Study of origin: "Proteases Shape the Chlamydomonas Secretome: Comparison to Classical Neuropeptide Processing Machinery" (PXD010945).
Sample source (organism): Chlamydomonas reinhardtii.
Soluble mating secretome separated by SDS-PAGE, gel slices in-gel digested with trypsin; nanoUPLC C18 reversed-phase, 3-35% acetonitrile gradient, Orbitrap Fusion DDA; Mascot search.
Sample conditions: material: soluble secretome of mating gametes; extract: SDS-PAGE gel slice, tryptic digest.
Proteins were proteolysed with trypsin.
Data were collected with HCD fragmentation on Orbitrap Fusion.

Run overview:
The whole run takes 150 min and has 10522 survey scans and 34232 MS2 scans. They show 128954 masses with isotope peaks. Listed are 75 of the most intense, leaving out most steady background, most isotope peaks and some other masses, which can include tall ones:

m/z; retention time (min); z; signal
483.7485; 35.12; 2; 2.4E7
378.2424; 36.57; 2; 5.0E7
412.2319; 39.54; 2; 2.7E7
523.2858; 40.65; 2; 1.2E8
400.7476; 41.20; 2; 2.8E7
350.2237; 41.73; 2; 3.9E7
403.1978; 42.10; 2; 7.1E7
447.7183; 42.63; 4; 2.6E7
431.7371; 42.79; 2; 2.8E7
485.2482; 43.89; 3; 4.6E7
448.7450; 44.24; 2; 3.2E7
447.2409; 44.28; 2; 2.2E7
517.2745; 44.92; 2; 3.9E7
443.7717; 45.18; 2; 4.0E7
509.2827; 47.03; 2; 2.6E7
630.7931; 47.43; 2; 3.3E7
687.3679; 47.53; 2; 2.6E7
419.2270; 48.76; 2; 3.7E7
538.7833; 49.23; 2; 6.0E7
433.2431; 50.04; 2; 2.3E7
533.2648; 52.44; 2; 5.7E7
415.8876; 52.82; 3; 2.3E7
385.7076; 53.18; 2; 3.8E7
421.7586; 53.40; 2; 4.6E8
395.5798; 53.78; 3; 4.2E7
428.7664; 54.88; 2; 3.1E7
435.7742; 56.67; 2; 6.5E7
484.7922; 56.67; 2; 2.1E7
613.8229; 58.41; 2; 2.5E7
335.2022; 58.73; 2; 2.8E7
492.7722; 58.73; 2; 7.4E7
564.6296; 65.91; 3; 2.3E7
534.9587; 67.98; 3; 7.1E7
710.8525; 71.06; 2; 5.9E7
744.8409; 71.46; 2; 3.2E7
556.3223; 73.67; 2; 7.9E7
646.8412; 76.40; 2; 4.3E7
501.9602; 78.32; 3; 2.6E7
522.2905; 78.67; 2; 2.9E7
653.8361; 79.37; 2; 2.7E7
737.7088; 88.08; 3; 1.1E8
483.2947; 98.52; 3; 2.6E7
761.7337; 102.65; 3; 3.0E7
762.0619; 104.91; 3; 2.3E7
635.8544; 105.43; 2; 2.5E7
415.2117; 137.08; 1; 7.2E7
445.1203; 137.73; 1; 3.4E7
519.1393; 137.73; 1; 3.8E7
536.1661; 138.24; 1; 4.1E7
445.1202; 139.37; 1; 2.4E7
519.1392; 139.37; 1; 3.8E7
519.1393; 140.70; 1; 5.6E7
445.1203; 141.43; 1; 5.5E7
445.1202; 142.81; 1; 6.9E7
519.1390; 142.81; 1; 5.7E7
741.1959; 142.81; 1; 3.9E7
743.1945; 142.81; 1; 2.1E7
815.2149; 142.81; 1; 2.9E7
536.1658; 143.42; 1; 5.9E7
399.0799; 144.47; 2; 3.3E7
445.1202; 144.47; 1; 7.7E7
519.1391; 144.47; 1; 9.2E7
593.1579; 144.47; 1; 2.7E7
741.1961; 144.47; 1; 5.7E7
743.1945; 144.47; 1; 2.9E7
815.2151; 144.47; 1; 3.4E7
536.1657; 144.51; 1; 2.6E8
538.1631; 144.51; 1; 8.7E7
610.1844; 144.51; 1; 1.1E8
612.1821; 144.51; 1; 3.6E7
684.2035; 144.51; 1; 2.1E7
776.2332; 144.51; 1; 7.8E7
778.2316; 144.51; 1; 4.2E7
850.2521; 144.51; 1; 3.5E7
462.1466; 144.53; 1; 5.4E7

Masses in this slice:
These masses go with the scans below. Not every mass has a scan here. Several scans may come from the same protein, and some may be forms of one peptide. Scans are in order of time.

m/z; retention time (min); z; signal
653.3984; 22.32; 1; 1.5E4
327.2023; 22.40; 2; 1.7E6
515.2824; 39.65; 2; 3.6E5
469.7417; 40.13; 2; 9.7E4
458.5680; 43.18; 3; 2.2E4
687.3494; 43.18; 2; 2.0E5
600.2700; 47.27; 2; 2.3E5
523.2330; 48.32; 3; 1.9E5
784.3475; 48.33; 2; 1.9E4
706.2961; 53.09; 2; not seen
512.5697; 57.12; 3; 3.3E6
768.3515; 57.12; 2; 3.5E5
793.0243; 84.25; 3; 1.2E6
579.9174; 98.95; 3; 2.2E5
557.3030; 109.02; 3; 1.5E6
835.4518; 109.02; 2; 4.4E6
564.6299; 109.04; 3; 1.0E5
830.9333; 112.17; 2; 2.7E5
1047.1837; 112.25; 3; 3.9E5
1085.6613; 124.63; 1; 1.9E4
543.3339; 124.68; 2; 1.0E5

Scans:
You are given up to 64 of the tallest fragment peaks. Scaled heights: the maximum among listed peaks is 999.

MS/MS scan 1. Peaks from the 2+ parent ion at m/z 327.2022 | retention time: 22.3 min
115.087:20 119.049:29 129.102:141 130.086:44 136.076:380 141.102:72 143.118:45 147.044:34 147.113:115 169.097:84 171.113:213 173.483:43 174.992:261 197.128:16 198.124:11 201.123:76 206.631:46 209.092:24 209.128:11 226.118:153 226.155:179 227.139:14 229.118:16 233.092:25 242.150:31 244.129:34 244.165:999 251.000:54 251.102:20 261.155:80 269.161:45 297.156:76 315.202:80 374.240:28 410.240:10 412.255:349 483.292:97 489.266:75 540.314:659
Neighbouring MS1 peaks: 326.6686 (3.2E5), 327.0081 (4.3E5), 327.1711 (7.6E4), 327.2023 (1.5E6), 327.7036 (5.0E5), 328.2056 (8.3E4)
Best candidate: IGAPAPK - secure, 99%
Interpreted peaks:
147.113  y1
244.165  y2
315.202  y3
412.255  y4
206.631  y4²⁺
483.292  y5
540.314  y6
171.113  b2
242.150  b3
410.240  b5
129.102  y1-H2O
130.086  y1-NH3
226.155  y2-H2O
227.139  y2-NH3
143.118  a2
141.102  int. AP-CO
169.097  int. AP
226.118  int. GAP
297.156  int. GAPA

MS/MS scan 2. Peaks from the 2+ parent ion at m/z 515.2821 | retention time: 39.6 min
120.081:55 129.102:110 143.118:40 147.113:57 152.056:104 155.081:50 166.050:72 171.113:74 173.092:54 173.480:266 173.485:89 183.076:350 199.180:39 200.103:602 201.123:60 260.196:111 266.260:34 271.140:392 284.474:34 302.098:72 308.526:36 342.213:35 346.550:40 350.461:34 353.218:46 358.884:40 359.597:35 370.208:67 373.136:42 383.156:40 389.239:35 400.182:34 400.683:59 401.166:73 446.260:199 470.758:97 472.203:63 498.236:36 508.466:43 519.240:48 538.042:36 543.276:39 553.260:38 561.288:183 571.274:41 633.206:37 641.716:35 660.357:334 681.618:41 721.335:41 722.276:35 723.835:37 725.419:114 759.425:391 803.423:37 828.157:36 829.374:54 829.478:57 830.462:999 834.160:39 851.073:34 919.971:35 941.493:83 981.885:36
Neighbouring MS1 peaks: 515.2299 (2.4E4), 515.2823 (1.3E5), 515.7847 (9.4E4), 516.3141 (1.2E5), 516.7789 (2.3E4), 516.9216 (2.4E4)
Best candidate: AQAVVN(deam)GEIK - secure, 99%
Interpreted peaks:
147.113  y1
260.196  y2
389.239  y3
446.260  y4
561.288  y5
660.357  y6
759.425  y7
830.462  y8
200.103  b2
271.140  b3
370.208  b4
129.102  y1-H2O
543.276  y5-H2O
941.493  y9-NH3
470.758  y9-H2O²⁺
183.076  b2-NH3
342.213  a4
143.118  int. AV-CO
171.113  int. AV
302.098  int. N(deam)GE
401.166  int. VN(deam)GE

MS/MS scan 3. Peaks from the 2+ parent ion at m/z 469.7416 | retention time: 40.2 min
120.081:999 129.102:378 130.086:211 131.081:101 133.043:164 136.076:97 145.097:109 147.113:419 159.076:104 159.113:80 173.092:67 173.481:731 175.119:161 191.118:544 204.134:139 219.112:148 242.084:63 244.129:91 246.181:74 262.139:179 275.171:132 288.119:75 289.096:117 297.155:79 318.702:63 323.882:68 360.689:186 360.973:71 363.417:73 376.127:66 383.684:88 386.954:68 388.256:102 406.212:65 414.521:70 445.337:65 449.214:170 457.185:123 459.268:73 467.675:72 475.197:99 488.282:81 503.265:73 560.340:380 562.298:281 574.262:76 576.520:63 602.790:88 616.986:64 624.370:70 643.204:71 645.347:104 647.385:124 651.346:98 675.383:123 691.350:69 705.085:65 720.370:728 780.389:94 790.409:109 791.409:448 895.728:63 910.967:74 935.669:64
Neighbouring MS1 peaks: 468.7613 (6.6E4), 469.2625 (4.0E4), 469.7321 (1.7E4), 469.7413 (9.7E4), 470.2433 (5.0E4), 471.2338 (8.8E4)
Best candidate: FAC(cam)GASVVK - secure, 99%
Interpreted peaks:
147.113  y1
246.181  y2
560.340  y6
720.370  y7
360.689  y7²⁺
791.409  y8
219.112  b2
129.102  y1-H2O
130.086  y1-NH3
191.118  a2
131.081  int. AS-CO
159.076  int. AS
289.096  int. AC(cam)G
376.127  int. C(cam)GAS
120.081  imm(F)
133.043  imm(C(cam))
Probably co-isolated: RYELIDK (2+), giving y2 262.139, b3 449.214, b4 562.298, b5 675.383, b6 790.409

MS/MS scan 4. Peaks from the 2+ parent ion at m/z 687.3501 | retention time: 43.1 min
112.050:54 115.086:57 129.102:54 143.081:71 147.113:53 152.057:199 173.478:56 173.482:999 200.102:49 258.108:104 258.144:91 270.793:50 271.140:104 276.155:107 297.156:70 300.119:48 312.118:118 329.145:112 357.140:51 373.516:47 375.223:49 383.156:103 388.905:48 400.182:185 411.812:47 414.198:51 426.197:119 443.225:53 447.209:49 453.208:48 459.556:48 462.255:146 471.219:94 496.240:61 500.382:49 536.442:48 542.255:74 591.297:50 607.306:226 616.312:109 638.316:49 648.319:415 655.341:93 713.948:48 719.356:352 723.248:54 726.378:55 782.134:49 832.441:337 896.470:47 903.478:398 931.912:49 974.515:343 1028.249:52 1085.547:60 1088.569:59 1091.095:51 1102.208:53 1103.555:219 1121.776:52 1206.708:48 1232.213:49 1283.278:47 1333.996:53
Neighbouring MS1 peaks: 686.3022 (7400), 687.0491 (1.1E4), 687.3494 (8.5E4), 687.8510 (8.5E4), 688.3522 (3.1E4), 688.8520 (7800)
Best candidate: AAQEAALAGESVEK - secure, 99%
Interpreted peaks:
147.113  y1
276.155  y2
375.223  y3
462.255  y4
591.297  y5
648.319  y6
719.356  y7
832.441  y8
903.478  y9
974.515  y10
1103.555  y11
616.312  y12²⁺
143.081  b2
271.140  b3
400.182  b4
471.219  b5
542.255  b6
655.341  b7
726.378  b8
129.102  y1-H2O
258.144  y2-H2O
1085.547  y11-H2O
607.306  y12-H2O²⁺
383.156  b4-NH3
453.208  b5-H2O
638.316  b7-NH3
115.086  a2
443.225  a5
200.102  int. AQ
258.108  int. QE
329.145  int. AQE

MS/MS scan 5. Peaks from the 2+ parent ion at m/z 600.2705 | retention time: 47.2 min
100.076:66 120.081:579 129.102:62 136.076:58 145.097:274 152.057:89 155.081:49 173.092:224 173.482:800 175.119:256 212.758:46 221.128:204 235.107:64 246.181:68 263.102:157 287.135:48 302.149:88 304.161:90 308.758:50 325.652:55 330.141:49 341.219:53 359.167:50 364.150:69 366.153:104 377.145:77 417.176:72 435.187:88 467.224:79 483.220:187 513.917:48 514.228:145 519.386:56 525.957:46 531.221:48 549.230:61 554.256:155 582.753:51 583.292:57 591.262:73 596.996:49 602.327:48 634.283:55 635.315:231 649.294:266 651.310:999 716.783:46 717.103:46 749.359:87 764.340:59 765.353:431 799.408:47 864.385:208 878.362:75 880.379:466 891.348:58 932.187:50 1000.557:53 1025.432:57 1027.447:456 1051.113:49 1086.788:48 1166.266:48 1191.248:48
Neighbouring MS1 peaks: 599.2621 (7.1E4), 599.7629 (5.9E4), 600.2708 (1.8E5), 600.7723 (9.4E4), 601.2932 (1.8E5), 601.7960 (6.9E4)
Best candidate: ATFDNP(ox)AYER - outside chance, 30%; or anything else - favoured, 70%
Interpreted peaks:
175.119  y1
304.161  y2
467.224  y3
651.310  y5
765.353  y6
880.379  y7
1027.447  y8
514.228  y8²⁺
173.092  b2
435.187  b4
549.230  b5
287.135  y2-NH3
634.283  y5-NH3
155.081  b2-H2O
302.149  b3-H2O
417.176  b4-H2O
531.221  b5-H2O
878.362  b8-H2O
145.097  a2
591.262  parent-H2O²⁺
235.107  int. AY
263.102  int. FD
364.150  int. TFD
377.145  int. FDN
120.081  imm(F)
136.076  imm(Y)

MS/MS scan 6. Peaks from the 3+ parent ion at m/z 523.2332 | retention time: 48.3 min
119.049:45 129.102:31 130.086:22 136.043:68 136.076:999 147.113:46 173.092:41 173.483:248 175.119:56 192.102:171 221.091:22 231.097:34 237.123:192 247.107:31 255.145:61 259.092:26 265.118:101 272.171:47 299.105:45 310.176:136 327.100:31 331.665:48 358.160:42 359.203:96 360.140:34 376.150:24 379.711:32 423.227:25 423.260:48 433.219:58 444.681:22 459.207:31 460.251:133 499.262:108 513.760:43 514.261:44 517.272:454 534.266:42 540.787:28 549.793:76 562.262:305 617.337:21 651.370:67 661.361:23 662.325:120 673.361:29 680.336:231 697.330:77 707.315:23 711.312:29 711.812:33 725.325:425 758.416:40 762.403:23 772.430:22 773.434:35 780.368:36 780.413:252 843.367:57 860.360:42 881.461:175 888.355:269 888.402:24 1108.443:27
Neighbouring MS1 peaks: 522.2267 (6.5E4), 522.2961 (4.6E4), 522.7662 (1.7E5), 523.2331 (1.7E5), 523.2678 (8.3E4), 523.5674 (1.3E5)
Best candidate: RFEEYM(diox)YGTSPR - probable, 90%
Interpreted peaks:
175.119  y1
272.171  y2
359.203  y3
460.251  y4
517.272  y5
680.336  y6
843.367  y7
433.219  b3
562.262  b4
725.325  b5
888.355  b6
444.681  b6²⁺
1108.443  b8
255.145  y2-NH3
499.262  y5-H2O
662.325  y6-H2O
331.665  y6-H2O²⁺
707.315  b5-H2O
534.266  a4
697.330  a5
860.360  a6
221.091  int. YG
231.097  int. EE-CO
259.092  int. EE
299.105  int. YM(diox)-CO
327.100  int. YM(diox)
136.076  imm(Y)

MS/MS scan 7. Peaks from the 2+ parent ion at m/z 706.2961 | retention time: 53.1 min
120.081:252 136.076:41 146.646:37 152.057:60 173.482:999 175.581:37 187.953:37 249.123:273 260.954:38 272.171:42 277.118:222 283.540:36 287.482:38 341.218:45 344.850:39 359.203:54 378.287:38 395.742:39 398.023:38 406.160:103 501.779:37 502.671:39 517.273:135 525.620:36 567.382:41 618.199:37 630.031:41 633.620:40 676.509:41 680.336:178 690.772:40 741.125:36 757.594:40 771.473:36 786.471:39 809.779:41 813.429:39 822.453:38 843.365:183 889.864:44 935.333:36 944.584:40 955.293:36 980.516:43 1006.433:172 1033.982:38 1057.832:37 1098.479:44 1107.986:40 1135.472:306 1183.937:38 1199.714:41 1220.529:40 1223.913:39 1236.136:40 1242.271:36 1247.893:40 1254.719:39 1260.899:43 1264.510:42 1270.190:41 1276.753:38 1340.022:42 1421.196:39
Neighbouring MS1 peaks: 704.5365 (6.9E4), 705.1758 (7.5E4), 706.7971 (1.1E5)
Relative to scan 6, the neutral mass is about 156.10 Da lighter. Shared peaks include scan 6's y2, y3, y5, y6 and y7. Moved by the same mass: that scan's b3 to 277.118 (b2 here), b4 to 406.160 (b3 here).
Best candidate: FEEYM(diox)YGTSPR - probable, 90%
Interpreted peaks:
272.171  y2
359.203  y3
517.273  y5
680.336  y6
843.365  y7
1006.433  y8
1135.472  y9
1264.510  y10
277.118  b2
406.160  b3
249.123  a2
120.081  imm(F)
136.076  imm(Y)

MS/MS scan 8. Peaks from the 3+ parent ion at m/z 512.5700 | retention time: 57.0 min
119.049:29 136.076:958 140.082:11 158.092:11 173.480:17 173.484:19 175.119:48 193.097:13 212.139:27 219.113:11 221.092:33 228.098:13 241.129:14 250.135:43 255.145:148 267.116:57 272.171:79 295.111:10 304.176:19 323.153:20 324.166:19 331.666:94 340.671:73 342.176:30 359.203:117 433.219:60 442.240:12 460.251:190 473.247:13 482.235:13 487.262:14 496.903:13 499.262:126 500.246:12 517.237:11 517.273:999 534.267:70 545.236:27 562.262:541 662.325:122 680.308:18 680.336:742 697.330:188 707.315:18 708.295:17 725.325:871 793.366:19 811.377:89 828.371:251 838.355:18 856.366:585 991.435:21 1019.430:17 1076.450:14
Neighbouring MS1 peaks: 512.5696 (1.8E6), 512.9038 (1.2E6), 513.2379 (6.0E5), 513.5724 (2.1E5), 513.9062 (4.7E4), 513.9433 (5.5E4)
Relative to scan 6, this peptide measures about 31.99 Da lighter. The peaks in common include scan 6's b4, b5, y1, y2, y3, y4, y5 and y6. Moved by the same mass: scan 6's b6 to 856.366, b8 to 1076.450, y7 to 811.377.
Best candidate: RFEEYMYGTSPR - secure, 99%
Interpreted peaks:
175.119  y1
272.171  y2
359.203  y3
460.251  y4
517.273  y5
680.336  y6
340.671  y6²⁺
811.377  y7
304.176  b2
433.219  b3
562.262  b4
725.325  b5
856.366  b6
1019.430  b7
1076.450  b8
158.092  y1-NH3
255.145  y2-NH3
342.176  y3-NH3
442.240  y4-H2O
499.262  y5-H2O
500.246  y5-NH3
250.135  y5-H2O²⁺
662.325  y6-H2O
331.666  y6-H2O²⁺
793.366  y7-H2O
545.236  b4-NH3
707.315  b5-H2O
708.295  b5-NH3
838.355  b6-H2O
534.267  a4
697.330  a5
828.371  a6
991.435  a7
193.097  int. YG-CO
221.092  int. YG
267.116  int. YM-CO
295.111  int. YM
136.076  imm(Y)

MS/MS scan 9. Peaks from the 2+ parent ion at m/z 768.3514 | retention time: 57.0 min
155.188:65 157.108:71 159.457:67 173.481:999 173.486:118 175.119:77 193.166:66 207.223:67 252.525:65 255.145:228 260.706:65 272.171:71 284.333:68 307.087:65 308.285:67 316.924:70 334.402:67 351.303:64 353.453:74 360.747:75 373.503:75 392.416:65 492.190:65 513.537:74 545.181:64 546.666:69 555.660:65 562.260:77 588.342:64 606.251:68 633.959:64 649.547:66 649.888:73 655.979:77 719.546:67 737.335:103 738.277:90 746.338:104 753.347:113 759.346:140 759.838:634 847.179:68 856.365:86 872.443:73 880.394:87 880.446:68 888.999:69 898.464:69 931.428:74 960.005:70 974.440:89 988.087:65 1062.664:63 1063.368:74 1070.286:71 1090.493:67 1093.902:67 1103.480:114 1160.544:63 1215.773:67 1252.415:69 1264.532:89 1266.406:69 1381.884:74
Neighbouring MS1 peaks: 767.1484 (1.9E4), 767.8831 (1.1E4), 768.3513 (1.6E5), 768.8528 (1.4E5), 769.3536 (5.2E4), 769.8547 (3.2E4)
The same neutral mass as scan 8, in a different charge state and at about the same time. Recurring here: scan 8's b4, b6, y1 and y2.
Best candidate: RFEEYMYGTSPR - probable, 90%
Interpreted peaks:
175.119  y1
272.171  y2
974.440  y8
1103.480  y9
562.260  b4
856.365  b6
1264.532  b10
157.108  y1-H2O
255.145  y2-NH3
759.346  parent-H2O²⁺
759.838  parent-NH3²⁺

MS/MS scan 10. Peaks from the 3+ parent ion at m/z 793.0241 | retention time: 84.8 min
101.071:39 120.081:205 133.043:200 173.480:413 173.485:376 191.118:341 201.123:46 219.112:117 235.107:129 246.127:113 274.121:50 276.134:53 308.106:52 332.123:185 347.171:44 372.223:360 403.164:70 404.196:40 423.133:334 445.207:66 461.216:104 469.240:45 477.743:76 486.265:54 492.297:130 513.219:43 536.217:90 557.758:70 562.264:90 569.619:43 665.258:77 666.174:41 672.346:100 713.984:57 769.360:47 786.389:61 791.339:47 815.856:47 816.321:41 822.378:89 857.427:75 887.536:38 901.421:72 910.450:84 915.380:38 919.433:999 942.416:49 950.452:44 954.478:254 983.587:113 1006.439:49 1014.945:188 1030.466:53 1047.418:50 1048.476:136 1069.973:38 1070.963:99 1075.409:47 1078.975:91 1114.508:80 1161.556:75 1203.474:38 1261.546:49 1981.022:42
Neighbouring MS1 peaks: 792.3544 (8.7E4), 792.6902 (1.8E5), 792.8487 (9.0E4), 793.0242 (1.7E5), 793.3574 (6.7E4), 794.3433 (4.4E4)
Best candidate: unassigned
Seems to contain ions of: AFQFTDEHGEVC(cam)PANWNPGAK (3+), giving b2 219.112, b3 347.171, y4 372.223, y5 486.265, y6 672.346, y7 786.389, y8 857.427, y9 954.478, y10 1114.508, b11 1261.546

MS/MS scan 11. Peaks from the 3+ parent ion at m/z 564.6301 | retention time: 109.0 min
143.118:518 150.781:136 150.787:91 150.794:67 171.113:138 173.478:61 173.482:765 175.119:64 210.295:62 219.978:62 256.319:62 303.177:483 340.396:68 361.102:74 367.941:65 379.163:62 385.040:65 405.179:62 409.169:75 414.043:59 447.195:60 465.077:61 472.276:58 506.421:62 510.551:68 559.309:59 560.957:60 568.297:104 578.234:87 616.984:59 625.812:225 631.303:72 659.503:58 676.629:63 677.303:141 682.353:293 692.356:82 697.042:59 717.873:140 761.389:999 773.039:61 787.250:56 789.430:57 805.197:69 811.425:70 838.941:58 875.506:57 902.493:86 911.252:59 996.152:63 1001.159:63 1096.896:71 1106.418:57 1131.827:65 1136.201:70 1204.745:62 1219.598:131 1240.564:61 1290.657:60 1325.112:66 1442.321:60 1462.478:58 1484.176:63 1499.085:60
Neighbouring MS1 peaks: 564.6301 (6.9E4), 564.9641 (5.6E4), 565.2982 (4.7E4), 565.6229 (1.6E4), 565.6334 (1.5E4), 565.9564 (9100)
Best candidate: AVSALDIPILVC(cam)DQR, carrying a sodium ion in place of a proton (+21.982 Da) at an undetermined site - probable, 90%
Interpreted peaks:
175.119  y1
303.177  y2
578.234  y4
677.303  y5
625.812  y10²⁺
682.353  y11²⁺
717.873  y12²⁺
761.389  y13²⁺
171.113  b2
692.356  b7
902.493  b9
143.118  a2
409.169  int. SALD(na)

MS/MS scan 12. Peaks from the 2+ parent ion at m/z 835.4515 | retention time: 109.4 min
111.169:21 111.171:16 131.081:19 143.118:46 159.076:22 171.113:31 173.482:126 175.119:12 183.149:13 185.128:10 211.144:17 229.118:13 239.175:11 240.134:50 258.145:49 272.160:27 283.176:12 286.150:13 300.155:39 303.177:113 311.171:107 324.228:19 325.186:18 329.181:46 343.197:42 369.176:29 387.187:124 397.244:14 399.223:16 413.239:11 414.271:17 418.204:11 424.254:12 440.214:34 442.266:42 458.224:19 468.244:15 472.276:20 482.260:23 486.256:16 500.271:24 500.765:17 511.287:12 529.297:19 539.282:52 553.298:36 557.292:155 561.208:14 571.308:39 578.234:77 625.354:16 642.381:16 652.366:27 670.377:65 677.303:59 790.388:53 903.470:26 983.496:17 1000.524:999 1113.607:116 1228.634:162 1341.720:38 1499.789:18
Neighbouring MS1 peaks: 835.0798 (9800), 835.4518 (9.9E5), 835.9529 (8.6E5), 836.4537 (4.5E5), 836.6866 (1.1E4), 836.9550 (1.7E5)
Relative to scan 11, the neutral mass is about 21.98 Da lighter. Shared peaks include scan 11's b2, y1, y2, y4 and y5. Moved by the same mass: that scan's b7 to 670.377.
Best candidate: AVSALDIPILVC(cam)DQR - secure, 99%
Interpreted peaks:
175.119  y1
303.177  y2
418.204  y3
578.234  y4
677.303  y5
790.388  y6
903.470  y7
1000.524  y8
500.765  y8²⁺
1113.607  y9
1228.634  y10
1341.720  y11
1499.789  y13
171.113  b2
258.145  b3
329.181  b4
442.266  b5
557.292  b6
670.377  b7
286.150  y2-NH3
561.208  y4-NH3
983.496  y8-NH3
240.134  b3-H2O
311.171  b4-H2O
424.254  b5-H2O
539.282  b6-H2O
652.366  b7-H2O
143.118  a2
414.271  a5
529.297  a6
642.381  a7
131.081  int. SA-CO
159.076  int. SA
183.149  int. IP-CO
185.128  int. AL
211.144  int. IP
229.118  int. LD
272.160  int. SAL
300.155  int. ALD
324.228  int. IPI
387.187  int. SALD
413.239  int. ALDI

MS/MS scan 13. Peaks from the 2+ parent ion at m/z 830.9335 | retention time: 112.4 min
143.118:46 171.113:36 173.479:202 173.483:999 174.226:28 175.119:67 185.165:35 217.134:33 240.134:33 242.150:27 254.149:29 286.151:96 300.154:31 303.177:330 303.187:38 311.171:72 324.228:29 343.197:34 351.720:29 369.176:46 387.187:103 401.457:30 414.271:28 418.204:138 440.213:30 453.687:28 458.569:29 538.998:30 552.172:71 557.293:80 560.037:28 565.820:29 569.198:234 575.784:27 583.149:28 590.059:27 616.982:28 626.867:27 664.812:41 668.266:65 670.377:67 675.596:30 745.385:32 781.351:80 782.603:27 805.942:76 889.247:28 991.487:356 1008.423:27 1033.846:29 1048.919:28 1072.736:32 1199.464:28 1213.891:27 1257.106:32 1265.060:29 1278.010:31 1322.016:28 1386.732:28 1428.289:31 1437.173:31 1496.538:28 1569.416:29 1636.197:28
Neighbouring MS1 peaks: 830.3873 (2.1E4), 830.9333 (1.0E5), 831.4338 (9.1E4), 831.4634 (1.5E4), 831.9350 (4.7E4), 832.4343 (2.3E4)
Compared with scan 12, this peptide measures about 9.04 Da lighter. Recurring here: scan 12's b2, b6, b7, y1, y2 and y3. Moved by the same mass: that scan's y4 to 569.198, y5 to 668.266, y6 to 781.351, y8 to 991.487.
Best candidate: AVSALDIPILVC(triox)DQR - probable, 90%
Interpreted peaks:
175.119  y1
303.177  y2
418.204  y3
569.198  y4
668.266  y5
781.351  y6
991.487  y8
171.113  b2
557.293  b6
670.377  b7
286.151  y2-NH3
552.172  y4-NH3
240.134  b3-H2O
311.171  b4-H2O
143.118  a2
300.154  int. ALD
324.228  int. IPI
387.187  int. SALD

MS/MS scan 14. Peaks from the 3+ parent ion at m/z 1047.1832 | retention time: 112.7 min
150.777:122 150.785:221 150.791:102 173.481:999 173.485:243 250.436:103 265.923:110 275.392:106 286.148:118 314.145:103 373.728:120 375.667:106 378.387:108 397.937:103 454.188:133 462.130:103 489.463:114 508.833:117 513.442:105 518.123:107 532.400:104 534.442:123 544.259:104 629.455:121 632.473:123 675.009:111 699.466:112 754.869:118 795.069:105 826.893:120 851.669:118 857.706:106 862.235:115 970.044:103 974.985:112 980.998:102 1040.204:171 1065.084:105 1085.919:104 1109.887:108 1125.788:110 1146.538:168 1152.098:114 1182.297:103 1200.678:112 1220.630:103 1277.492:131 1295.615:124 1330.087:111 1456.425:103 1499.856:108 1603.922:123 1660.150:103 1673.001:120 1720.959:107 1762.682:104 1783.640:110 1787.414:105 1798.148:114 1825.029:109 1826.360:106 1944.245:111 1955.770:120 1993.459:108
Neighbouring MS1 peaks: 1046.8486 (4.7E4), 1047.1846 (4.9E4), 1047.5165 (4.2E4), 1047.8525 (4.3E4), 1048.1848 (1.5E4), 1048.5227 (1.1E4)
Best candidate: unidentified

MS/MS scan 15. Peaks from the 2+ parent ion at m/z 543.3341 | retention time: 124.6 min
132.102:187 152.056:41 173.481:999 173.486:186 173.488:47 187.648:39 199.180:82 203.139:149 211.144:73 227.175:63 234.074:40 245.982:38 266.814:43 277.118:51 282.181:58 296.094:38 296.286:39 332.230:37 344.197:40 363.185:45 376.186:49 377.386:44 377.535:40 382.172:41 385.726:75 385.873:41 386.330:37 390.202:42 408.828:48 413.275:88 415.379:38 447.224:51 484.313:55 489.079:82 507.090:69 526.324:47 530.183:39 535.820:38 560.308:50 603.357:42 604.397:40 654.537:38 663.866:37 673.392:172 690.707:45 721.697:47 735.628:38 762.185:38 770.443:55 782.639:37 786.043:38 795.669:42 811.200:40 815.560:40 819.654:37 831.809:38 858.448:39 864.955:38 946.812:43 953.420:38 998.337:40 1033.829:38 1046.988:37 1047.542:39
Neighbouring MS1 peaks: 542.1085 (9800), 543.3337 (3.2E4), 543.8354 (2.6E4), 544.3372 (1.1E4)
Best candidate: ILFEVAPLAL - secure, 99%
Interpreted peaks:
132.102  y1
203.139  y2
413.275  y4
484.313  y5
227.175  b2
673.392  b6
770.443  b7
199.180  a2

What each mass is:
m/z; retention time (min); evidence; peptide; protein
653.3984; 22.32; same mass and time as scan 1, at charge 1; IGAPAPK; Peroxiredoxin (A8I2V3)
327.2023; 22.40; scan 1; IGAPAPK; Peroxiredoxin (A8I2V3)
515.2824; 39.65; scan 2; AQAVVN(deam)GEIK; Peroxiredoxin (A8I2V3)
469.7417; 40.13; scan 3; FAC(cam)GASVVK; SUI1 domain-containing protein (A0A2K3DLH8)
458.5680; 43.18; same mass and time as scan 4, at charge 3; AAQEAALAGESVEK; SUI1 domain-containing protein (A0A2K3DLH8)
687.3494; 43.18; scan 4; AAQEAALAGESVEK; SUI1 domain-containing protein (A0A2K3DLH8)
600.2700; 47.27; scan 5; ATFDNP(ox)AYER (only a guess); CSBP, if the peptide is right
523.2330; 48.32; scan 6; RFEEYM(diox)YGTSPR; CSBP
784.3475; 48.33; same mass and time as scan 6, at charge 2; RFEEYM(diox)YGTSPR; CSBP
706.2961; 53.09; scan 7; FEEYM(diox)YGTSPR; CSBP
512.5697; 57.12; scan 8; RFEEYMYGTSPR; CSBP
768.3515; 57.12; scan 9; RFEEYMYGTSPR; CSBP
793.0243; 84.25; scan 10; not assigned; -
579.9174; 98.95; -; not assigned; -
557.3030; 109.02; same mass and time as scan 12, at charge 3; AVSALDIPILVC(cam)DQR; CSBP
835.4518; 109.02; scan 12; AVSALDIPILVC(cam)DQR; CSBP
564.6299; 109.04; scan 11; AVSALDIPILVC(cam)DQR with a sodium ion in place of a proton (+21.982 Da); the site is not settled; CSBP
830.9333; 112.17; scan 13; AVSALDIPILVC(triox)DQR; CSBP
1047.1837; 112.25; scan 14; not assigned; -
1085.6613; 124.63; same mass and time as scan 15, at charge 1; ILFEVAPLAL; CSBP
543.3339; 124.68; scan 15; ILFEVAPLAL; CSBP

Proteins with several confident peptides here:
- Scans 1 and 2: 2 peptides of Peroxiredoxin (CHLRE_02g114600v5, A8I2V3). These scans cover residues 5-11 and 14-23 of its 198 residues.
- Scans 3 and 4: 2 peptides of SUI1 domain-containing protein (CHLRE_07g353550v5, A0A2K3DLH8). These scans cover residues 47-60 and 123-131 of its 190 residues.
- Scans 6, 7, 8, 9, 11, 12, 13 and 15: 4 peptides of Sedoheptulose-1,7-bisphosphatase, chloroplastic (CSBP, P46284). These scans cover residues 320-329, 344-358 and 371-382 of its 389 residues. Scan 5 may belong here too.